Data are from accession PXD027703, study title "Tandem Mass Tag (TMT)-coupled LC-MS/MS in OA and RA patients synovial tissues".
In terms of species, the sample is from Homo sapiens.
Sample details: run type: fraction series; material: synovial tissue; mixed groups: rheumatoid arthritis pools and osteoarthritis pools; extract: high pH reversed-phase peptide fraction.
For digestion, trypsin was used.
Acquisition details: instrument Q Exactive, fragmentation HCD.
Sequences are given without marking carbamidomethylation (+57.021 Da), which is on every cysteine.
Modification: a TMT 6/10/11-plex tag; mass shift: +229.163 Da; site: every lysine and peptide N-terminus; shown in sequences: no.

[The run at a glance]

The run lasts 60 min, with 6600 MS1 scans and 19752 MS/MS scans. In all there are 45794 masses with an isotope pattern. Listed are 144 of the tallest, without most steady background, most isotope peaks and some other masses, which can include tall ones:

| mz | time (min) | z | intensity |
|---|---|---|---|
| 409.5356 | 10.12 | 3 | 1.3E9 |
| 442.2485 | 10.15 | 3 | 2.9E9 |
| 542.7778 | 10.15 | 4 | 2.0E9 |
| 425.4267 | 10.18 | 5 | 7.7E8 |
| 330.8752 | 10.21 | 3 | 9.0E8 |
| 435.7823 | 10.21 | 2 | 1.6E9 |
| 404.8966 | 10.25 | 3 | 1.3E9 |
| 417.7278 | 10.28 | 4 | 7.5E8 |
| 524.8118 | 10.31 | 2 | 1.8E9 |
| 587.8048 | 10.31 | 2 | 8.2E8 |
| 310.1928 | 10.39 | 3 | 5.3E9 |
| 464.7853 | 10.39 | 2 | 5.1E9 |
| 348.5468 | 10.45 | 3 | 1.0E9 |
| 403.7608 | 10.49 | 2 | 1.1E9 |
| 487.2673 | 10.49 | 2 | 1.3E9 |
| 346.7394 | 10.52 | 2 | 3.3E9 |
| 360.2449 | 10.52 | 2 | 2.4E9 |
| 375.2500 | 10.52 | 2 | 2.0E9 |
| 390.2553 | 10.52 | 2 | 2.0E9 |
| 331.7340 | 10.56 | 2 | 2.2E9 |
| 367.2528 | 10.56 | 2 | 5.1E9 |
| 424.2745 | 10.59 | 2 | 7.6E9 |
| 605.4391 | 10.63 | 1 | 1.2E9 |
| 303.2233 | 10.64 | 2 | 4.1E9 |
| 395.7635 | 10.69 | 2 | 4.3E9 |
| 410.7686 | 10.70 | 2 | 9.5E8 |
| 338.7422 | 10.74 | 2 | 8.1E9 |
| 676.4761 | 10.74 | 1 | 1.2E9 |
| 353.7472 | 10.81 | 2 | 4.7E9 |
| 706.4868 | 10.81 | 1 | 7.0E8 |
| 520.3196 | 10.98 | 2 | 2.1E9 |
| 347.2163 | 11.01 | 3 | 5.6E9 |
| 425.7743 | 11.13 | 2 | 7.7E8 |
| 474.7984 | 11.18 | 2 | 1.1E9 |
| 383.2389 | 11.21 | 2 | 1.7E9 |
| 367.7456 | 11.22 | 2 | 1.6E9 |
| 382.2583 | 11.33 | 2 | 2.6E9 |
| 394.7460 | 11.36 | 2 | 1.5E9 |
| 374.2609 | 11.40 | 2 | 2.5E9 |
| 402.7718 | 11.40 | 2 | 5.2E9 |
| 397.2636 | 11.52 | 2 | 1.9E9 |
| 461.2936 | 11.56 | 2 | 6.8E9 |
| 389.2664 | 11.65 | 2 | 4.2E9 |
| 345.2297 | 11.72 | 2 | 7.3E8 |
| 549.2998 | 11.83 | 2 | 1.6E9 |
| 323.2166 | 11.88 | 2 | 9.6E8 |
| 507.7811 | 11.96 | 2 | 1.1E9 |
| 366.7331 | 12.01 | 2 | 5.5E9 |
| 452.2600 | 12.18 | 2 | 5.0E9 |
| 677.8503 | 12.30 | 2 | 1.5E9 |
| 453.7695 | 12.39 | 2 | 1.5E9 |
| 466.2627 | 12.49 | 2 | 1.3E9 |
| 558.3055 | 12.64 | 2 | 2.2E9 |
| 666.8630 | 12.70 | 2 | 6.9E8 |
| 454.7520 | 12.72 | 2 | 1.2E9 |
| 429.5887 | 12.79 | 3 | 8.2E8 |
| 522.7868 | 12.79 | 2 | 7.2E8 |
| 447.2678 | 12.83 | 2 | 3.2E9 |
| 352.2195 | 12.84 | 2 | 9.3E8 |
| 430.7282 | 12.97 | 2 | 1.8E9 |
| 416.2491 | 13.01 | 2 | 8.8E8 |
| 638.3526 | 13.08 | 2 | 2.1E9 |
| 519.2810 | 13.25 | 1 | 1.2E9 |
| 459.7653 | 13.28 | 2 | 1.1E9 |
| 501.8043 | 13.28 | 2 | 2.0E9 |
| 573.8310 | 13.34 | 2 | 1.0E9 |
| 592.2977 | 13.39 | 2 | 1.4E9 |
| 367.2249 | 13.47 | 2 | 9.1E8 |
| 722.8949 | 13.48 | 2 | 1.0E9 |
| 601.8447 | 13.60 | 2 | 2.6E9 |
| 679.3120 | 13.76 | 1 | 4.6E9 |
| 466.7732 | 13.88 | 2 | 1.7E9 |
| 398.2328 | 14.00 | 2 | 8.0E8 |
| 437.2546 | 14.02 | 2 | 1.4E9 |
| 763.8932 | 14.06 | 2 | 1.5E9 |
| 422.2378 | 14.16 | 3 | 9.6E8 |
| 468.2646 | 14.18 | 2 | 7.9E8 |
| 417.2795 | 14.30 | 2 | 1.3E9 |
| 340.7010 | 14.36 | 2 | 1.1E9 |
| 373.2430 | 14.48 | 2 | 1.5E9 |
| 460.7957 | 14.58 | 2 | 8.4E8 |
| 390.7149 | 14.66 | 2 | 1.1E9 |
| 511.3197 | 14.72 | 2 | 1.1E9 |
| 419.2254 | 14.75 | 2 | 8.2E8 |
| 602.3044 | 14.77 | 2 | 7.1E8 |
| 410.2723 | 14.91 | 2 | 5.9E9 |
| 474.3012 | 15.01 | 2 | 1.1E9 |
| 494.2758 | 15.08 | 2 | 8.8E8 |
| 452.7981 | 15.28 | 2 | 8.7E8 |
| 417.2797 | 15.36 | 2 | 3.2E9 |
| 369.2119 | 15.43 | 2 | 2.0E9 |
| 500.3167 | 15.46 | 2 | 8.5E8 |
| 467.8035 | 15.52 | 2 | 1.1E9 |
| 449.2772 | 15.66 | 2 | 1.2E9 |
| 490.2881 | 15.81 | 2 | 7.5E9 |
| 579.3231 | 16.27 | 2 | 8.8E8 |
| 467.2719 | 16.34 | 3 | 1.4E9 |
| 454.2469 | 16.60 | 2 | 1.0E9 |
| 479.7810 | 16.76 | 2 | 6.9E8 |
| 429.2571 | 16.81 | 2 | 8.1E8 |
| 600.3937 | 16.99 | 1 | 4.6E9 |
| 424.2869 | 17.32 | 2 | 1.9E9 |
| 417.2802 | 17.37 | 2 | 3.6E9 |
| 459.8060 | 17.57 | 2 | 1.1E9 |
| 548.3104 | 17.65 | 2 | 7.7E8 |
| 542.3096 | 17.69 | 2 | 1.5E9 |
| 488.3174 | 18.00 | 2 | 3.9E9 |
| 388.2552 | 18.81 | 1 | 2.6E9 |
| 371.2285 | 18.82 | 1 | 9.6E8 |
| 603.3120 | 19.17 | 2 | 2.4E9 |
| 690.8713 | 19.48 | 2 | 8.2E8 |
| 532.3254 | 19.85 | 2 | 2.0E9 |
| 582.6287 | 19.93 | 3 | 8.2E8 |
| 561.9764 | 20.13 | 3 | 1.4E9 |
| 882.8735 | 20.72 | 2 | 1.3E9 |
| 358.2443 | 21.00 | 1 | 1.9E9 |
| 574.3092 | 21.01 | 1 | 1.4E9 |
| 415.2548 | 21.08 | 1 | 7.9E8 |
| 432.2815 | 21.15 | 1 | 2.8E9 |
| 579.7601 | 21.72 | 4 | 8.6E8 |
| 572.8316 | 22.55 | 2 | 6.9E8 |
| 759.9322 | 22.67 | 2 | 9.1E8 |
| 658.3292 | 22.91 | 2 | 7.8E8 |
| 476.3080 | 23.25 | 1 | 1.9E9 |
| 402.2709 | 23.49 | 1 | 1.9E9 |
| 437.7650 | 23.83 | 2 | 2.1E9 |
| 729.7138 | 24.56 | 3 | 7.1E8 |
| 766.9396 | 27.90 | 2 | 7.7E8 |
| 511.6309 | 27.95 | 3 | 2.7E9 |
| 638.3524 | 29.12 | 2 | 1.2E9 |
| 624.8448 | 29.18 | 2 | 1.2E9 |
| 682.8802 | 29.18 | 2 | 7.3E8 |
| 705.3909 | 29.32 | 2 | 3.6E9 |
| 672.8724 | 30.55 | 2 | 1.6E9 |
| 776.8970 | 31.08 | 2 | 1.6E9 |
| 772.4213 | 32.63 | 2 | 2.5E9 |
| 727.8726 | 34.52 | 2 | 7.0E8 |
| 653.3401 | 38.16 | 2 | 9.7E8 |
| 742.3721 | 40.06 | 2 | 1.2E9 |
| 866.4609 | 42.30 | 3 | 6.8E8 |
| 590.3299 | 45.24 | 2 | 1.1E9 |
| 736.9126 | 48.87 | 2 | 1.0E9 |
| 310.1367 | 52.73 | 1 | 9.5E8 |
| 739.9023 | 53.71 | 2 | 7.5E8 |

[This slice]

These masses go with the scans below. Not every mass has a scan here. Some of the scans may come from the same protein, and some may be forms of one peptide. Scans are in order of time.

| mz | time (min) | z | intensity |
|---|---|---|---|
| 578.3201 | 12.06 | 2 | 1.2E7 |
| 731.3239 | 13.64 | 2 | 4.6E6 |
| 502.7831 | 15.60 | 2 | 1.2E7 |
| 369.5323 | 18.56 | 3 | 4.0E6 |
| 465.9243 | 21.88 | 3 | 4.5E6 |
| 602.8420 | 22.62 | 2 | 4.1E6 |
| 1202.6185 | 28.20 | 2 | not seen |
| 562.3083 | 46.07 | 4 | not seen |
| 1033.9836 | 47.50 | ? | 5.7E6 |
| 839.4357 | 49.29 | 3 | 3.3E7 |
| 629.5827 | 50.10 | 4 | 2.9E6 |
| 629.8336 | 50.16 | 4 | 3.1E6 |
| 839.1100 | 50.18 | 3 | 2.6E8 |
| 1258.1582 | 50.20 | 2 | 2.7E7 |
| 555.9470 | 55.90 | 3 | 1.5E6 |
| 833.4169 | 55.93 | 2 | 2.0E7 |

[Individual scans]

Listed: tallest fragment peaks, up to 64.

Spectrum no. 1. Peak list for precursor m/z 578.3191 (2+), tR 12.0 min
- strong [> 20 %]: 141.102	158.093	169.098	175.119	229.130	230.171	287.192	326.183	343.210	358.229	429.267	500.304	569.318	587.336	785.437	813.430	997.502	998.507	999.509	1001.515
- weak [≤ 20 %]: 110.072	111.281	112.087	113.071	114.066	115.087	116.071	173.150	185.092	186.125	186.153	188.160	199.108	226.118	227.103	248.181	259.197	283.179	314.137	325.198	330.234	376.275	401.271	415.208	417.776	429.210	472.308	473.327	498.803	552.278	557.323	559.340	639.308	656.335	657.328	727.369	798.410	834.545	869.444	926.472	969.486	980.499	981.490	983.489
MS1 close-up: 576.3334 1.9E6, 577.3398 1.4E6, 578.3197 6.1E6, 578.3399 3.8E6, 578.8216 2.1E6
Best hit: GAAASPEPAR - 99%
From: Matrix-remodeling-associated protein 7 (MXRA7, P84157)
Marked peaks: {"y1": 175.119, "y3": 343.210, "y6": 656.335, "y7": 727.369, "y8": 798.410, "y9": 869.444, "b1": 287.192, "b2": 358.229, "b3": 429.267, "b4": 500.304, "b5": 587.336, "b7": 813.430, "y1-NH3": 158.093, "y2-NH3": 229.130, "y3-H2O": 325.198, "y3-NH3": 326.183, "y5-NH3": 552.278, "y6-NH3": 639.308, "a1": 259.197, "a2": 330.234, "a3": 401.271, "a4": 472.308, "a5": 559.340, "a7": 785.437, "precursor-H2O++": 569.318, "internal PA-CO": 141.102, "internal PA": 169.098, "internal SP": 185.092, "internal PE-CO": 199.108, "internal PE": 227.103, "internal SPE": 314.137, "imm(R-NH3)": 112.087, "cleaved tag": 230.171}

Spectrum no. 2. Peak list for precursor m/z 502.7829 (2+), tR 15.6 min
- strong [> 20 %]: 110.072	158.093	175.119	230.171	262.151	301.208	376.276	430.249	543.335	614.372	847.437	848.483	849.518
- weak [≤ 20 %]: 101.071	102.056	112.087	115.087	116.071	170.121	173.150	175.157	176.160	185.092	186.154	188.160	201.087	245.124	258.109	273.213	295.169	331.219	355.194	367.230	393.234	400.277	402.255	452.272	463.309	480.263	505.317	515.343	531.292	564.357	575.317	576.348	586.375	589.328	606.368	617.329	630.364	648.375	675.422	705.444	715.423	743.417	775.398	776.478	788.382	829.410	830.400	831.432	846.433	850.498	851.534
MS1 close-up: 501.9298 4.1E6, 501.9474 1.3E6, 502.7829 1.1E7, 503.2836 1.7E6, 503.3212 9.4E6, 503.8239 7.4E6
Best hit: AELAESR - 75%
From: Isoform 2 of Tropomyosin alpha-3 chain (TPM3, P06753-2) (or a close relative), if the peptide is right
Marked peaks: {"y1": 175.119, "y2": 262.151, "y5": 575.317, "b1": 301.208, "b2": 430.249, "b3": 543.335, "b4": 614.372, "b5": 743.417, "y1-NH3": 158.093, "y2-NH3": 245.124, "a1": 273.213, "a2": 402.255, "a3": 515.343, "a4": 586.375, "a5": 715.423, "imm(E)": 102.056, "imm(R-NH3)": 112.087, "cleaved tag": 230.171}

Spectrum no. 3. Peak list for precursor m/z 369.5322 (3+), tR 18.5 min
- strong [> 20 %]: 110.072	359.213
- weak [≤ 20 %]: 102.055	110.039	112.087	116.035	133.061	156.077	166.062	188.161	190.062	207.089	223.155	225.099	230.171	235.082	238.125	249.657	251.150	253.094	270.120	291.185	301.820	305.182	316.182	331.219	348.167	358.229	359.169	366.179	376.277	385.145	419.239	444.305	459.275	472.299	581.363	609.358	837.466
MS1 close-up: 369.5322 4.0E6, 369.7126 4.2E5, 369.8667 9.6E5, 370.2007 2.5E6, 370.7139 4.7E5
Best hit: ELHLDHN - 98%
From: Biglycan (BGN, P21810) (or a close relative)
Marked peaks: {"y1": 133.061, "y2": 270.120, "y3": 385.145, "b1": 359.213, "b2": 472.299, "b3": 609.358, "b3++": 305.182, "b5": 837.466, "b5++": 419.239, "y1-NH3": 116.035, "y2-NH3": 253.094, "y6-NH3++": 366.179, "a1": 331.219, "a2": 444.305, "a3": 581.363, "internal LH-CO": 223.155, "internal LH": 251.150, "imm(E)": 102.055, "imm(H)": 110.072, "cleaved tag": 230.171}

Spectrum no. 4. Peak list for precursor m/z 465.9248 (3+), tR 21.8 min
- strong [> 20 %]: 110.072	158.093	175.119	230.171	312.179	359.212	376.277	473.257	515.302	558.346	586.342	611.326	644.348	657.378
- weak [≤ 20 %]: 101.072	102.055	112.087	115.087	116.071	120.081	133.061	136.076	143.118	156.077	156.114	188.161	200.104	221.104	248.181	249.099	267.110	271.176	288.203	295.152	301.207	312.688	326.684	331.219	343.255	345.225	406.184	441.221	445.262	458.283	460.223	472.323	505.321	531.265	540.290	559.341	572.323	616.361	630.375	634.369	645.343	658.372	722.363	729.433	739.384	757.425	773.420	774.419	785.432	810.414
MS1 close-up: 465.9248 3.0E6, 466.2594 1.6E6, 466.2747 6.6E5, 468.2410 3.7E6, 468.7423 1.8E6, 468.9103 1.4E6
Best hit: ENLAQAVEHR - 99%
From: Golgin subfamily B member 1 (GOLGB1, Q14789)
Marked peaks: {"y1": 175.119, "y2": 312.179, "y3": 441.221, "y4": 540.290, "y5": 611.326, "y6": 739.384, "y7": 810.414, "b1": 359.212, "b2": 473.257, "b3": 586.342, "b4": 657.378, "b5": 785.432, "y1-NH3": 158.093, "y2-NH3": 295.152, "y6-NH3": 722.363, "a1": 331.219, "a2": 445.262, "a3": 558.346, "internal AQ": 200.104, "internal EH-H2O": 249.099, "internal EH": 267.110, "imm(Q)": 101.072, "imm(E)": 102.055, "imm(H)": 110.072, "imm(R-NH3)": 112.087, "cleaved tag": 230.171}

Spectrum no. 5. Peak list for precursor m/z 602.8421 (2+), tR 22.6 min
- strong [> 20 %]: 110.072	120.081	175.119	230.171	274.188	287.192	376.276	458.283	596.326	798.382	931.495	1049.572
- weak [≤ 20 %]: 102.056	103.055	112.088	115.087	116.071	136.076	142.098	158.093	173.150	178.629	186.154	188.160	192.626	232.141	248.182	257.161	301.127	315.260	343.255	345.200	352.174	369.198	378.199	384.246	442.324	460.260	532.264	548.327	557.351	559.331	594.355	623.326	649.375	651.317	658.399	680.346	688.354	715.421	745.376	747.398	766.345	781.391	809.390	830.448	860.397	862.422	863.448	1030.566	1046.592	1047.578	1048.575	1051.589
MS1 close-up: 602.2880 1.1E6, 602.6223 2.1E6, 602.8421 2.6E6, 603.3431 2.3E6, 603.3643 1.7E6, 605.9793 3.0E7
Best hit: IDTVGTDVR - 99%
From: Myocilin (MYOC, Q99972)
Marked peaks: {"y1": 175.119, "y2": 274.188, "y7": 747.398, "y8": 862.422, "b1": 343.255, "b2": 458.283, "b3": 559.331, "b4": 658.399, "b5": 715.421, "b7": 931.495, "b8": 1030.566, "y1-NH3": 158.093, "y2-NH3": 257.161, "a1": 315.260, "imm(R-NH3)": 112.088, "cleaved tag": 230.171}
Probable second peptide in the scan: GPPDSDFDGGVYHGR, 3+, precursor 602.29. Ions: y2 232.141, y3 369.198, b2 384.246, y4 532.264, b4 596.326, y6 688.354, y7 745.376, b6 798.382, y8 860.397

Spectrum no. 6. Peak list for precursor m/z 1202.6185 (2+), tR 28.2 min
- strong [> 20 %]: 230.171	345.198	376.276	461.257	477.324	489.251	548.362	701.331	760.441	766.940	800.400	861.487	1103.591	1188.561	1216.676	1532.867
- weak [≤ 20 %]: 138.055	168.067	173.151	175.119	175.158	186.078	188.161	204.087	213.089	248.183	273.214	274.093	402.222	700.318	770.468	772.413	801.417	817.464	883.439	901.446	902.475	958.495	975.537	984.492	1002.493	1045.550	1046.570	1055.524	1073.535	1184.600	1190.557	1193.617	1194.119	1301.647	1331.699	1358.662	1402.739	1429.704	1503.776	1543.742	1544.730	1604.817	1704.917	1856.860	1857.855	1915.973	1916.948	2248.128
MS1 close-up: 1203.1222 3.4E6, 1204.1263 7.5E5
Best hit: DGSPDVTTADIGANTPDATK - 99%
From: N-acetylmuramoyl-L-alanine amidase (PGLYRP2, Q96PD5)
Marked peaks: {"y1": 376.276, "y2": 477.324, "y3": 548.362, "y5": 760.441, "y6": 861.487, "y7": 975.537, "y8": 1046.570, "y9": 1103.591, "y10": 1216.676, "y11": 1331.699, "y12": 1402.739, "y13": 1503.776, "y17": 1915.973, "y17++": 958.495, "b1": 345.198, "b2": 402.222, "b3": 489.251, "b5": 701.331, "b6": 800.400, "b7": 901.446, "b8": 1002.493, "b9": 1073.535, "b10": 1188.561, "b11": 1301.647, "b12": 1358.662, "b13": 1429.704, "b14": 1543.742, "b17": 1856.860, "b7-H2O": 883.439, "b8-H2O": 984.492, "b9-H2O": 1055.524, "a3": 461.257, "precursor-H2O++": 1193.617, "internal PD": 213.089, "cleaved tag": 230.171, "precursor-H2O++ M+1": 1194.119, "b17 M+1": 1857.855}

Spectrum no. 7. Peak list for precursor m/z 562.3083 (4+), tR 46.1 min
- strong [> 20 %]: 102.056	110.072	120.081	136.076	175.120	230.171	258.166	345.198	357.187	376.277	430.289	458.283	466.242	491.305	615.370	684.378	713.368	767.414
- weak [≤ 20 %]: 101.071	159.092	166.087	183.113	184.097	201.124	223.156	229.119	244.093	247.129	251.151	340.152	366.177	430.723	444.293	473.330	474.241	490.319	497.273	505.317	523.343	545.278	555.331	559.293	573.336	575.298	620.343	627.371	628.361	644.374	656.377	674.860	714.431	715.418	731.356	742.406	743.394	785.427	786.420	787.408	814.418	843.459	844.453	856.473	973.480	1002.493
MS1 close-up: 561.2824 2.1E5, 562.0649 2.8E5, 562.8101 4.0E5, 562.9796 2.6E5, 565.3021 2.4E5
Best hit: DLPETLNELHLDHNK - 90%
From: Biglycan (BGN, P21810)
Marked peaks: {"y1": 376.277, "y2": 490.319, "y4": 742.406, "y9++": 674.860, "b1": 345.198, "b2": 458.283, "b3": 555.331, "b4": 684.378, "b5": 785.427, "b5-H2O": 767.414, "a2": 430.289, "internal HLD": 366.177, "imm(E)": 102.056, "imm(H)": 110.072, "cleaved tag": 230.171}

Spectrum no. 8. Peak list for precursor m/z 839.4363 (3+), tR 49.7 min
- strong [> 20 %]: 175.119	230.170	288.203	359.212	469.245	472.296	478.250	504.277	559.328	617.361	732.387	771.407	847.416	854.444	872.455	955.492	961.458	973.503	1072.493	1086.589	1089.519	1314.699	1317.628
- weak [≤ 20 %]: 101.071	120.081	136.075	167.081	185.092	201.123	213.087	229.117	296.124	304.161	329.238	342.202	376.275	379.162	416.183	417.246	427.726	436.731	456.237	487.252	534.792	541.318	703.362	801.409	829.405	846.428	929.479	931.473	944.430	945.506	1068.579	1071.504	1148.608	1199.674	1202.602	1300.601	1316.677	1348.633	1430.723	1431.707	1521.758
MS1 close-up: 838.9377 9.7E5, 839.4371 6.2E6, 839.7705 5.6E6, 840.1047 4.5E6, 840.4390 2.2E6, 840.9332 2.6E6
Best hit: EISPDTTLLDLQNN(+0.98)DISELR - 80%; else EISPDTTLLDLQN(+0.98)NDISELR - 15%
From: Biglycan (BGN, P21810)
Marked peaks for the first candidate: {"y1": 175.119, "y2": 288.203, "y3": 417.246, "y4": 504.277, "y5": 617.361, "y6": 732.387, "y7": 847.416, "y8": 961.458, "y9": 1089.519, "y10": 1202.602, "y11": 1317.628, "y12": 1430.723, "b1": 359.212, "b2": 472.296, "b3": 559.328, "b5": 771.407, "b6": 872.455, "b7": 973.503, "b8": 1086.589, "b9": 1199.674, "b10": 1314.699, "y4-NH3": 487.252, "y7-H2O": 829.405, "y8-NH3": 944.430, "y9-H2O": 1071.504, "y9-NH3": 1072.493, "y11-NH3": 1300.601, "b3-H2O": 541.318, "b6-H2O": 854.444, "b7-H2O": 955.492, "b8-H2O": 1068.579, "a7": 945.506, "internal SP-H2O": 167.081, "internal SP": 185.092, "internal IS": 201.123, "internal PD": 213.087, "internal LD": 229.117, "internal LLD": 342.202, "imm(Q)": 101.071, "cleaved tag": 230.170}

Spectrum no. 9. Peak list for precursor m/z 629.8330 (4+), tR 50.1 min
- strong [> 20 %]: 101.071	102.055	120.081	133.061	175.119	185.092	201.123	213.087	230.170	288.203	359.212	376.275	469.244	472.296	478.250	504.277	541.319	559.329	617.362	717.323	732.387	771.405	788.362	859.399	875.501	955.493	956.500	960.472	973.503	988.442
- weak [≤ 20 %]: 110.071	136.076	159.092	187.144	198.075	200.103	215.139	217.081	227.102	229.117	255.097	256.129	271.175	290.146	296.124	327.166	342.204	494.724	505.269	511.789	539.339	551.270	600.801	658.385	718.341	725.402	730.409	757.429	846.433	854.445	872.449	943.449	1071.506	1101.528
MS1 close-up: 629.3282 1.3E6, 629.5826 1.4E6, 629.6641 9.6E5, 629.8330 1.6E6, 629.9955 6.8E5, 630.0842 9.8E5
Best hit: EISPDTTLLDLQNNDISELR with an M+1 precursor - 98%
From: Biglycan (BGN, P21810)
Marked peaks: {"y1": 175.119, "y2": 288.203, "y4": 504.277, "y5": 617.362, "y6": 732.387, "y7": 846.433, "y8": 960.472, "b1": 359.212, "b2": 472.296, "b3": 559.329, "b5": 771.405, "b6": 872.449, "b7": 973.503, "y2-NH3": 271.175, "y8-NH3": 943.449, "y9-NH3": 1071.506, "b3-H2O": 541.319, "b6-H2O": 854.445, "b7-H2O": 955.493, "internal SP": 185.092, "internal TL-CO": 187.144, "internal IS": 201.123, "internal PD": 213.087, "internal TL": 215.139, "internal DT": 217.081, "internal LD": 229.117, "internal LLD": 342.204, "imm(Q)": 101.071, "imm(E)": 102.055, "cleaved tag": 230.170, "b7-H2O M+1": 956.500}

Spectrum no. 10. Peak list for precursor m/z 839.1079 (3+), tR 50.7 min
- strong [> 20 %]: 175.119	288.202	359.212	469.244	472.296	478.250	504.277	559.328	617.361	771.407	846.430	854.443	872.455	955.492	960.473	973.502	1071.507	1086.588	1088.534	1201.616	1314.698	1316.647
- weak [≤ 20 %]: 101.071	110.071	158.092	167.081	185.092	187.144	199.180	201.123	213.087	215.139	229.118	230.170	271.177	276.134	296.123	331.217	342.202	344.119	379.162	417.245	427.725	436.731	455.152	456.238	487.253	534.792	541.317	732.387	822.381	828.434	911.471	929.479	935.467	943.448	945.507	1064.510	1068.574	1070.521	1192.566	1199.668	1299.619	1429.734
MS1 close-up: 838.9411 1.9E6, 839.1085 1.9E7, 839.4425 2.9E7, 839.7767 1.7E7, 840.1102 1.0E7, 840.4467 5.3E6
Best hit: EISPDTTLLDLQNNDISELR - 99%
From: Biglycan (BGN, P21810)
Marked peaks: {"y1": 175.119, "y2": 288.202, "y3": 417.245, "y4": 504.277, "y5": 617.361, "y6": 732.387, "y7": 846.430, "y8": 960.473, "y9": 1088.534, "y10": 1201.616, "y11": 1316.647, "y12": 1429.734, "b1": 359.212, "b2": 472.296, "b3": 559.328, "b5": 771.407, "b6": 872.455, "b7": 973.502, "b8": 1086.588, "b9": 1199.668, "b10": 1314.698, "y1-NH3": 158.092, "y2-NH3": 271.177, "y4-NH3": 487.253, "y8-NH3": 943.448, "y9-H2O": 1070.521, "y9-NH3": 1071.507, "y11-NH3": 1299.619, "b3-H2O": 541.317, "b6-H2O": 854.443, "b7-H2O": 955.492, "b8-H2O": 1068.574, "a1": 331.217, "a7": 945.507, "internal SP-H2O": 167.081, "internal SP": 185.092, "internal TL-CO": 187.144, "internal IS": 201.123, "internal PD": 213.087, "internal TL": 215.139, "internal LD": 229.118, "internal LLD": 342.202, "internal NND": 344.119, "imm(Q)": 101.071, "cleaved tag": 230.170}

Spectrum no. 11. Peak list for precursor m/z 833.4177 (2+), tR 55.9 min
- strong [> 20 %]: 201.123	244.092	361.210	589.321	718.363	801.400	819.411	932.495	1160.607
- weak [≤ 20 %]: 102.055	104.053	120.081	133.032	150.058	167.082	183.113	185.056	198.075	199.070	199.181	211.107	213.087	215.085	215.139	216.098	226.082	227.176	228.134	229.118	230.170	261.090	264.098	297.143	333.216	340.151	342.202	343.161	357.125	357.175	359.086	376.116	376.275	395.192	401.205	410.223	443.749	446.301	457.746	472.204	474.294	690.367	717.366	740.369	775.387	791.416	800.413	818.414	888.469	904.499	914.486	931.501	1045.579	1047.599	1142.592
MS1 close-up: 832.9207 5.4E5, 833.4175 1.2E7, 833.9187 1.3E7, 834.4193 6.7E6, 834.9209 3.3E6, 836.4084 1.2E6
Best hit: MLDQ(+0.98)TLLDLNEM - 99%
From: Isoform 2 of Tropomyosin alpha-3 chain (TPM3, P06753-2)
Marked peaks: {"y1": 150.058, "b1": 361.210, "b2": 474.294, "b3": 589.321, "b4": 718.363, "b5": 819.411, "b6": 932.495, "b7": 1045.579, "b8": 1160.607, "y2-H2O": 261.090, "y3-NH3": 376.116, "b5-H2O": 801.400, "b6-H2O": 914.486, "b8-H2O": 1142.592, "a1": 333.216, "a2": 446.301, "a4": 690.367, "a5": 791.416, "a6": 904.499, "internal LL-CO": 199.181, "internal LD-CO": 201.123, "internal TL": 215.139, "internal NE-CO": 216.098, "internal NE-H2O": 226.082, "internal LL": 227.176, "internal LN": 228.134, "internal LD": 229.118, "internal NE": 244.092, "internal LLD": 342.202, "internal DLN": 343.161, "internal LNE": 357.175, "internal DLNE": 472.204, "imm(E)": 102.055, "imm(M)": 104.053, "cleaved tag": 230.170}

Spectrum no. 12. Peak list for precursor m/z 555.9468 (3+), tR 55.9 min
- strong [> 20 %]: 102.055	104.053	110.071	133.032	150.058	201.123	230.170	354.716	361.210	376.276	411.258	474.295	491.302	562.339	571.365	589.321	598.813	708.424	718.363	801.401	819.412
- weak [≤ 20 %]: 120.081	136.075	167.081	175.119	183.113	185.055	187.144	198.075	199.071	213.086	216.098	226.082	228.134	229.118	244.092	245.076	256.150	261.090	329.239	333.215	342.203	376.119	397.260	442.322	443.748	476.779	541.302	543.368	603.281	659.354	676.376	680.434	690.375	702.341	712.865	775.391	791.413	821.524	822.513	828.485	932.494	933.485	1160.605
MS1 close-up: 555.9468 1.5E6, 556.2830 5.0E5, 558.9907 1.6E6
Same neutral mass as scan 11, at another charge and at about the same time. Recurring here: scan 11's b1, b2, b3, b4, b5, b6, b8 and y1.
Best hit: MLDQ(+0.98)TLLDLNEM - 99%
From: Isoform 2 of Tropomyosin alpha-3 chain (TPM3, P06753-2)
Marked peaks: {"y1": 150.058, "b1": 361.210, "b2": 474.295, "b3": 589.321, "b4": 718.363, "b5": 819.412, "b6": 932.494, "b8": 1160.605, "y2-H2O": 261.090, "y3-NH3": 376.119, "b5-H2O": 801.401, "a1": 333.215, "a5": 791.413, "internal LLD": 342.203, "imm(E)": 102.055, "imm(M)": 104.053, "cleaved tag": 230.170}

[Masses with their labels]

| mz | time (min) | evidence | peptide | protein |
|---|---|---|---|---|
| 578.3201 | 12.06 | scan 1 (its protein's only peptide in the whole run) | GAAASPEPAR | MXRA7 (rests on one peptide) |
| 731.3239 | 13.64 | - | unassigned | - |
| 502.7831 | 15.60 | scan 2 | AELAESR (uncertain) | TPM3 (or a close relative), if the peptide is right |
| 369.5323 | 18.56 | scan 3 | ELHLDHN | BGN (or a close relative) |
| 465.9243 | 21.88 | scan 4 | ENLAQAVEHR | GOLGB1 |
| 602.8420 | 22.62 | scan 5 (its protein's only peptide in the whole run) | IDTVGTDVR | MYOC (rests on one peptide) |
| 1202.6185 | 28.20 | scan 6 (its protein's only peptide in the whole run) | DGSPDVTTADIGANTPDATK | PGLYRP2 (rests on one peptide) |
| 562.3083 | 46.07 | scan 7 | DLPETLNELHLDHNK | BGN |
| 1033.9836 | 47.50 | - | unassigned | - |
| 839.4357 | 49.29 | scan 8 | EISPDTTLLDLQNN(+0.98)DISELR (site uncertain) | BGN |
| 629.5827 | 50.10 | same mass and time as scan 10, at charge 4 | EISPDTTLLDLQNNDISELR | BGN |
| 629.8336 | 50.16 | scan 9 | EISPDTTLLDLQNNDISELR with an M+1 precursor | BGN |
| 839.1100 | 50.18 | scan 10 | EISPDTTLLDLQNNDISELR | BGN |
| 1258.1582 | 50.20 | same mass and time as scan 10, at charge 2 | EISPDTTLLDLQNNDISELR | BGN |
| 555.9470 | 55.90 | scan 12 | MLDQ(+0.98)TLLDLNEM | TPM3 |
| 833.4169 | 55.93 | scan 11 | MLDQ(+0.98)TLLDLNEM | TPM3 |

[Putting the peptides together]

- Scans 3, 7, 8, 9 and 10: 3 peptides of Biglycan (BGN, P21810). These scans cover residues 87-106 and 226-240 of its 368 residues. 1 of the peptides could also come from a close relative.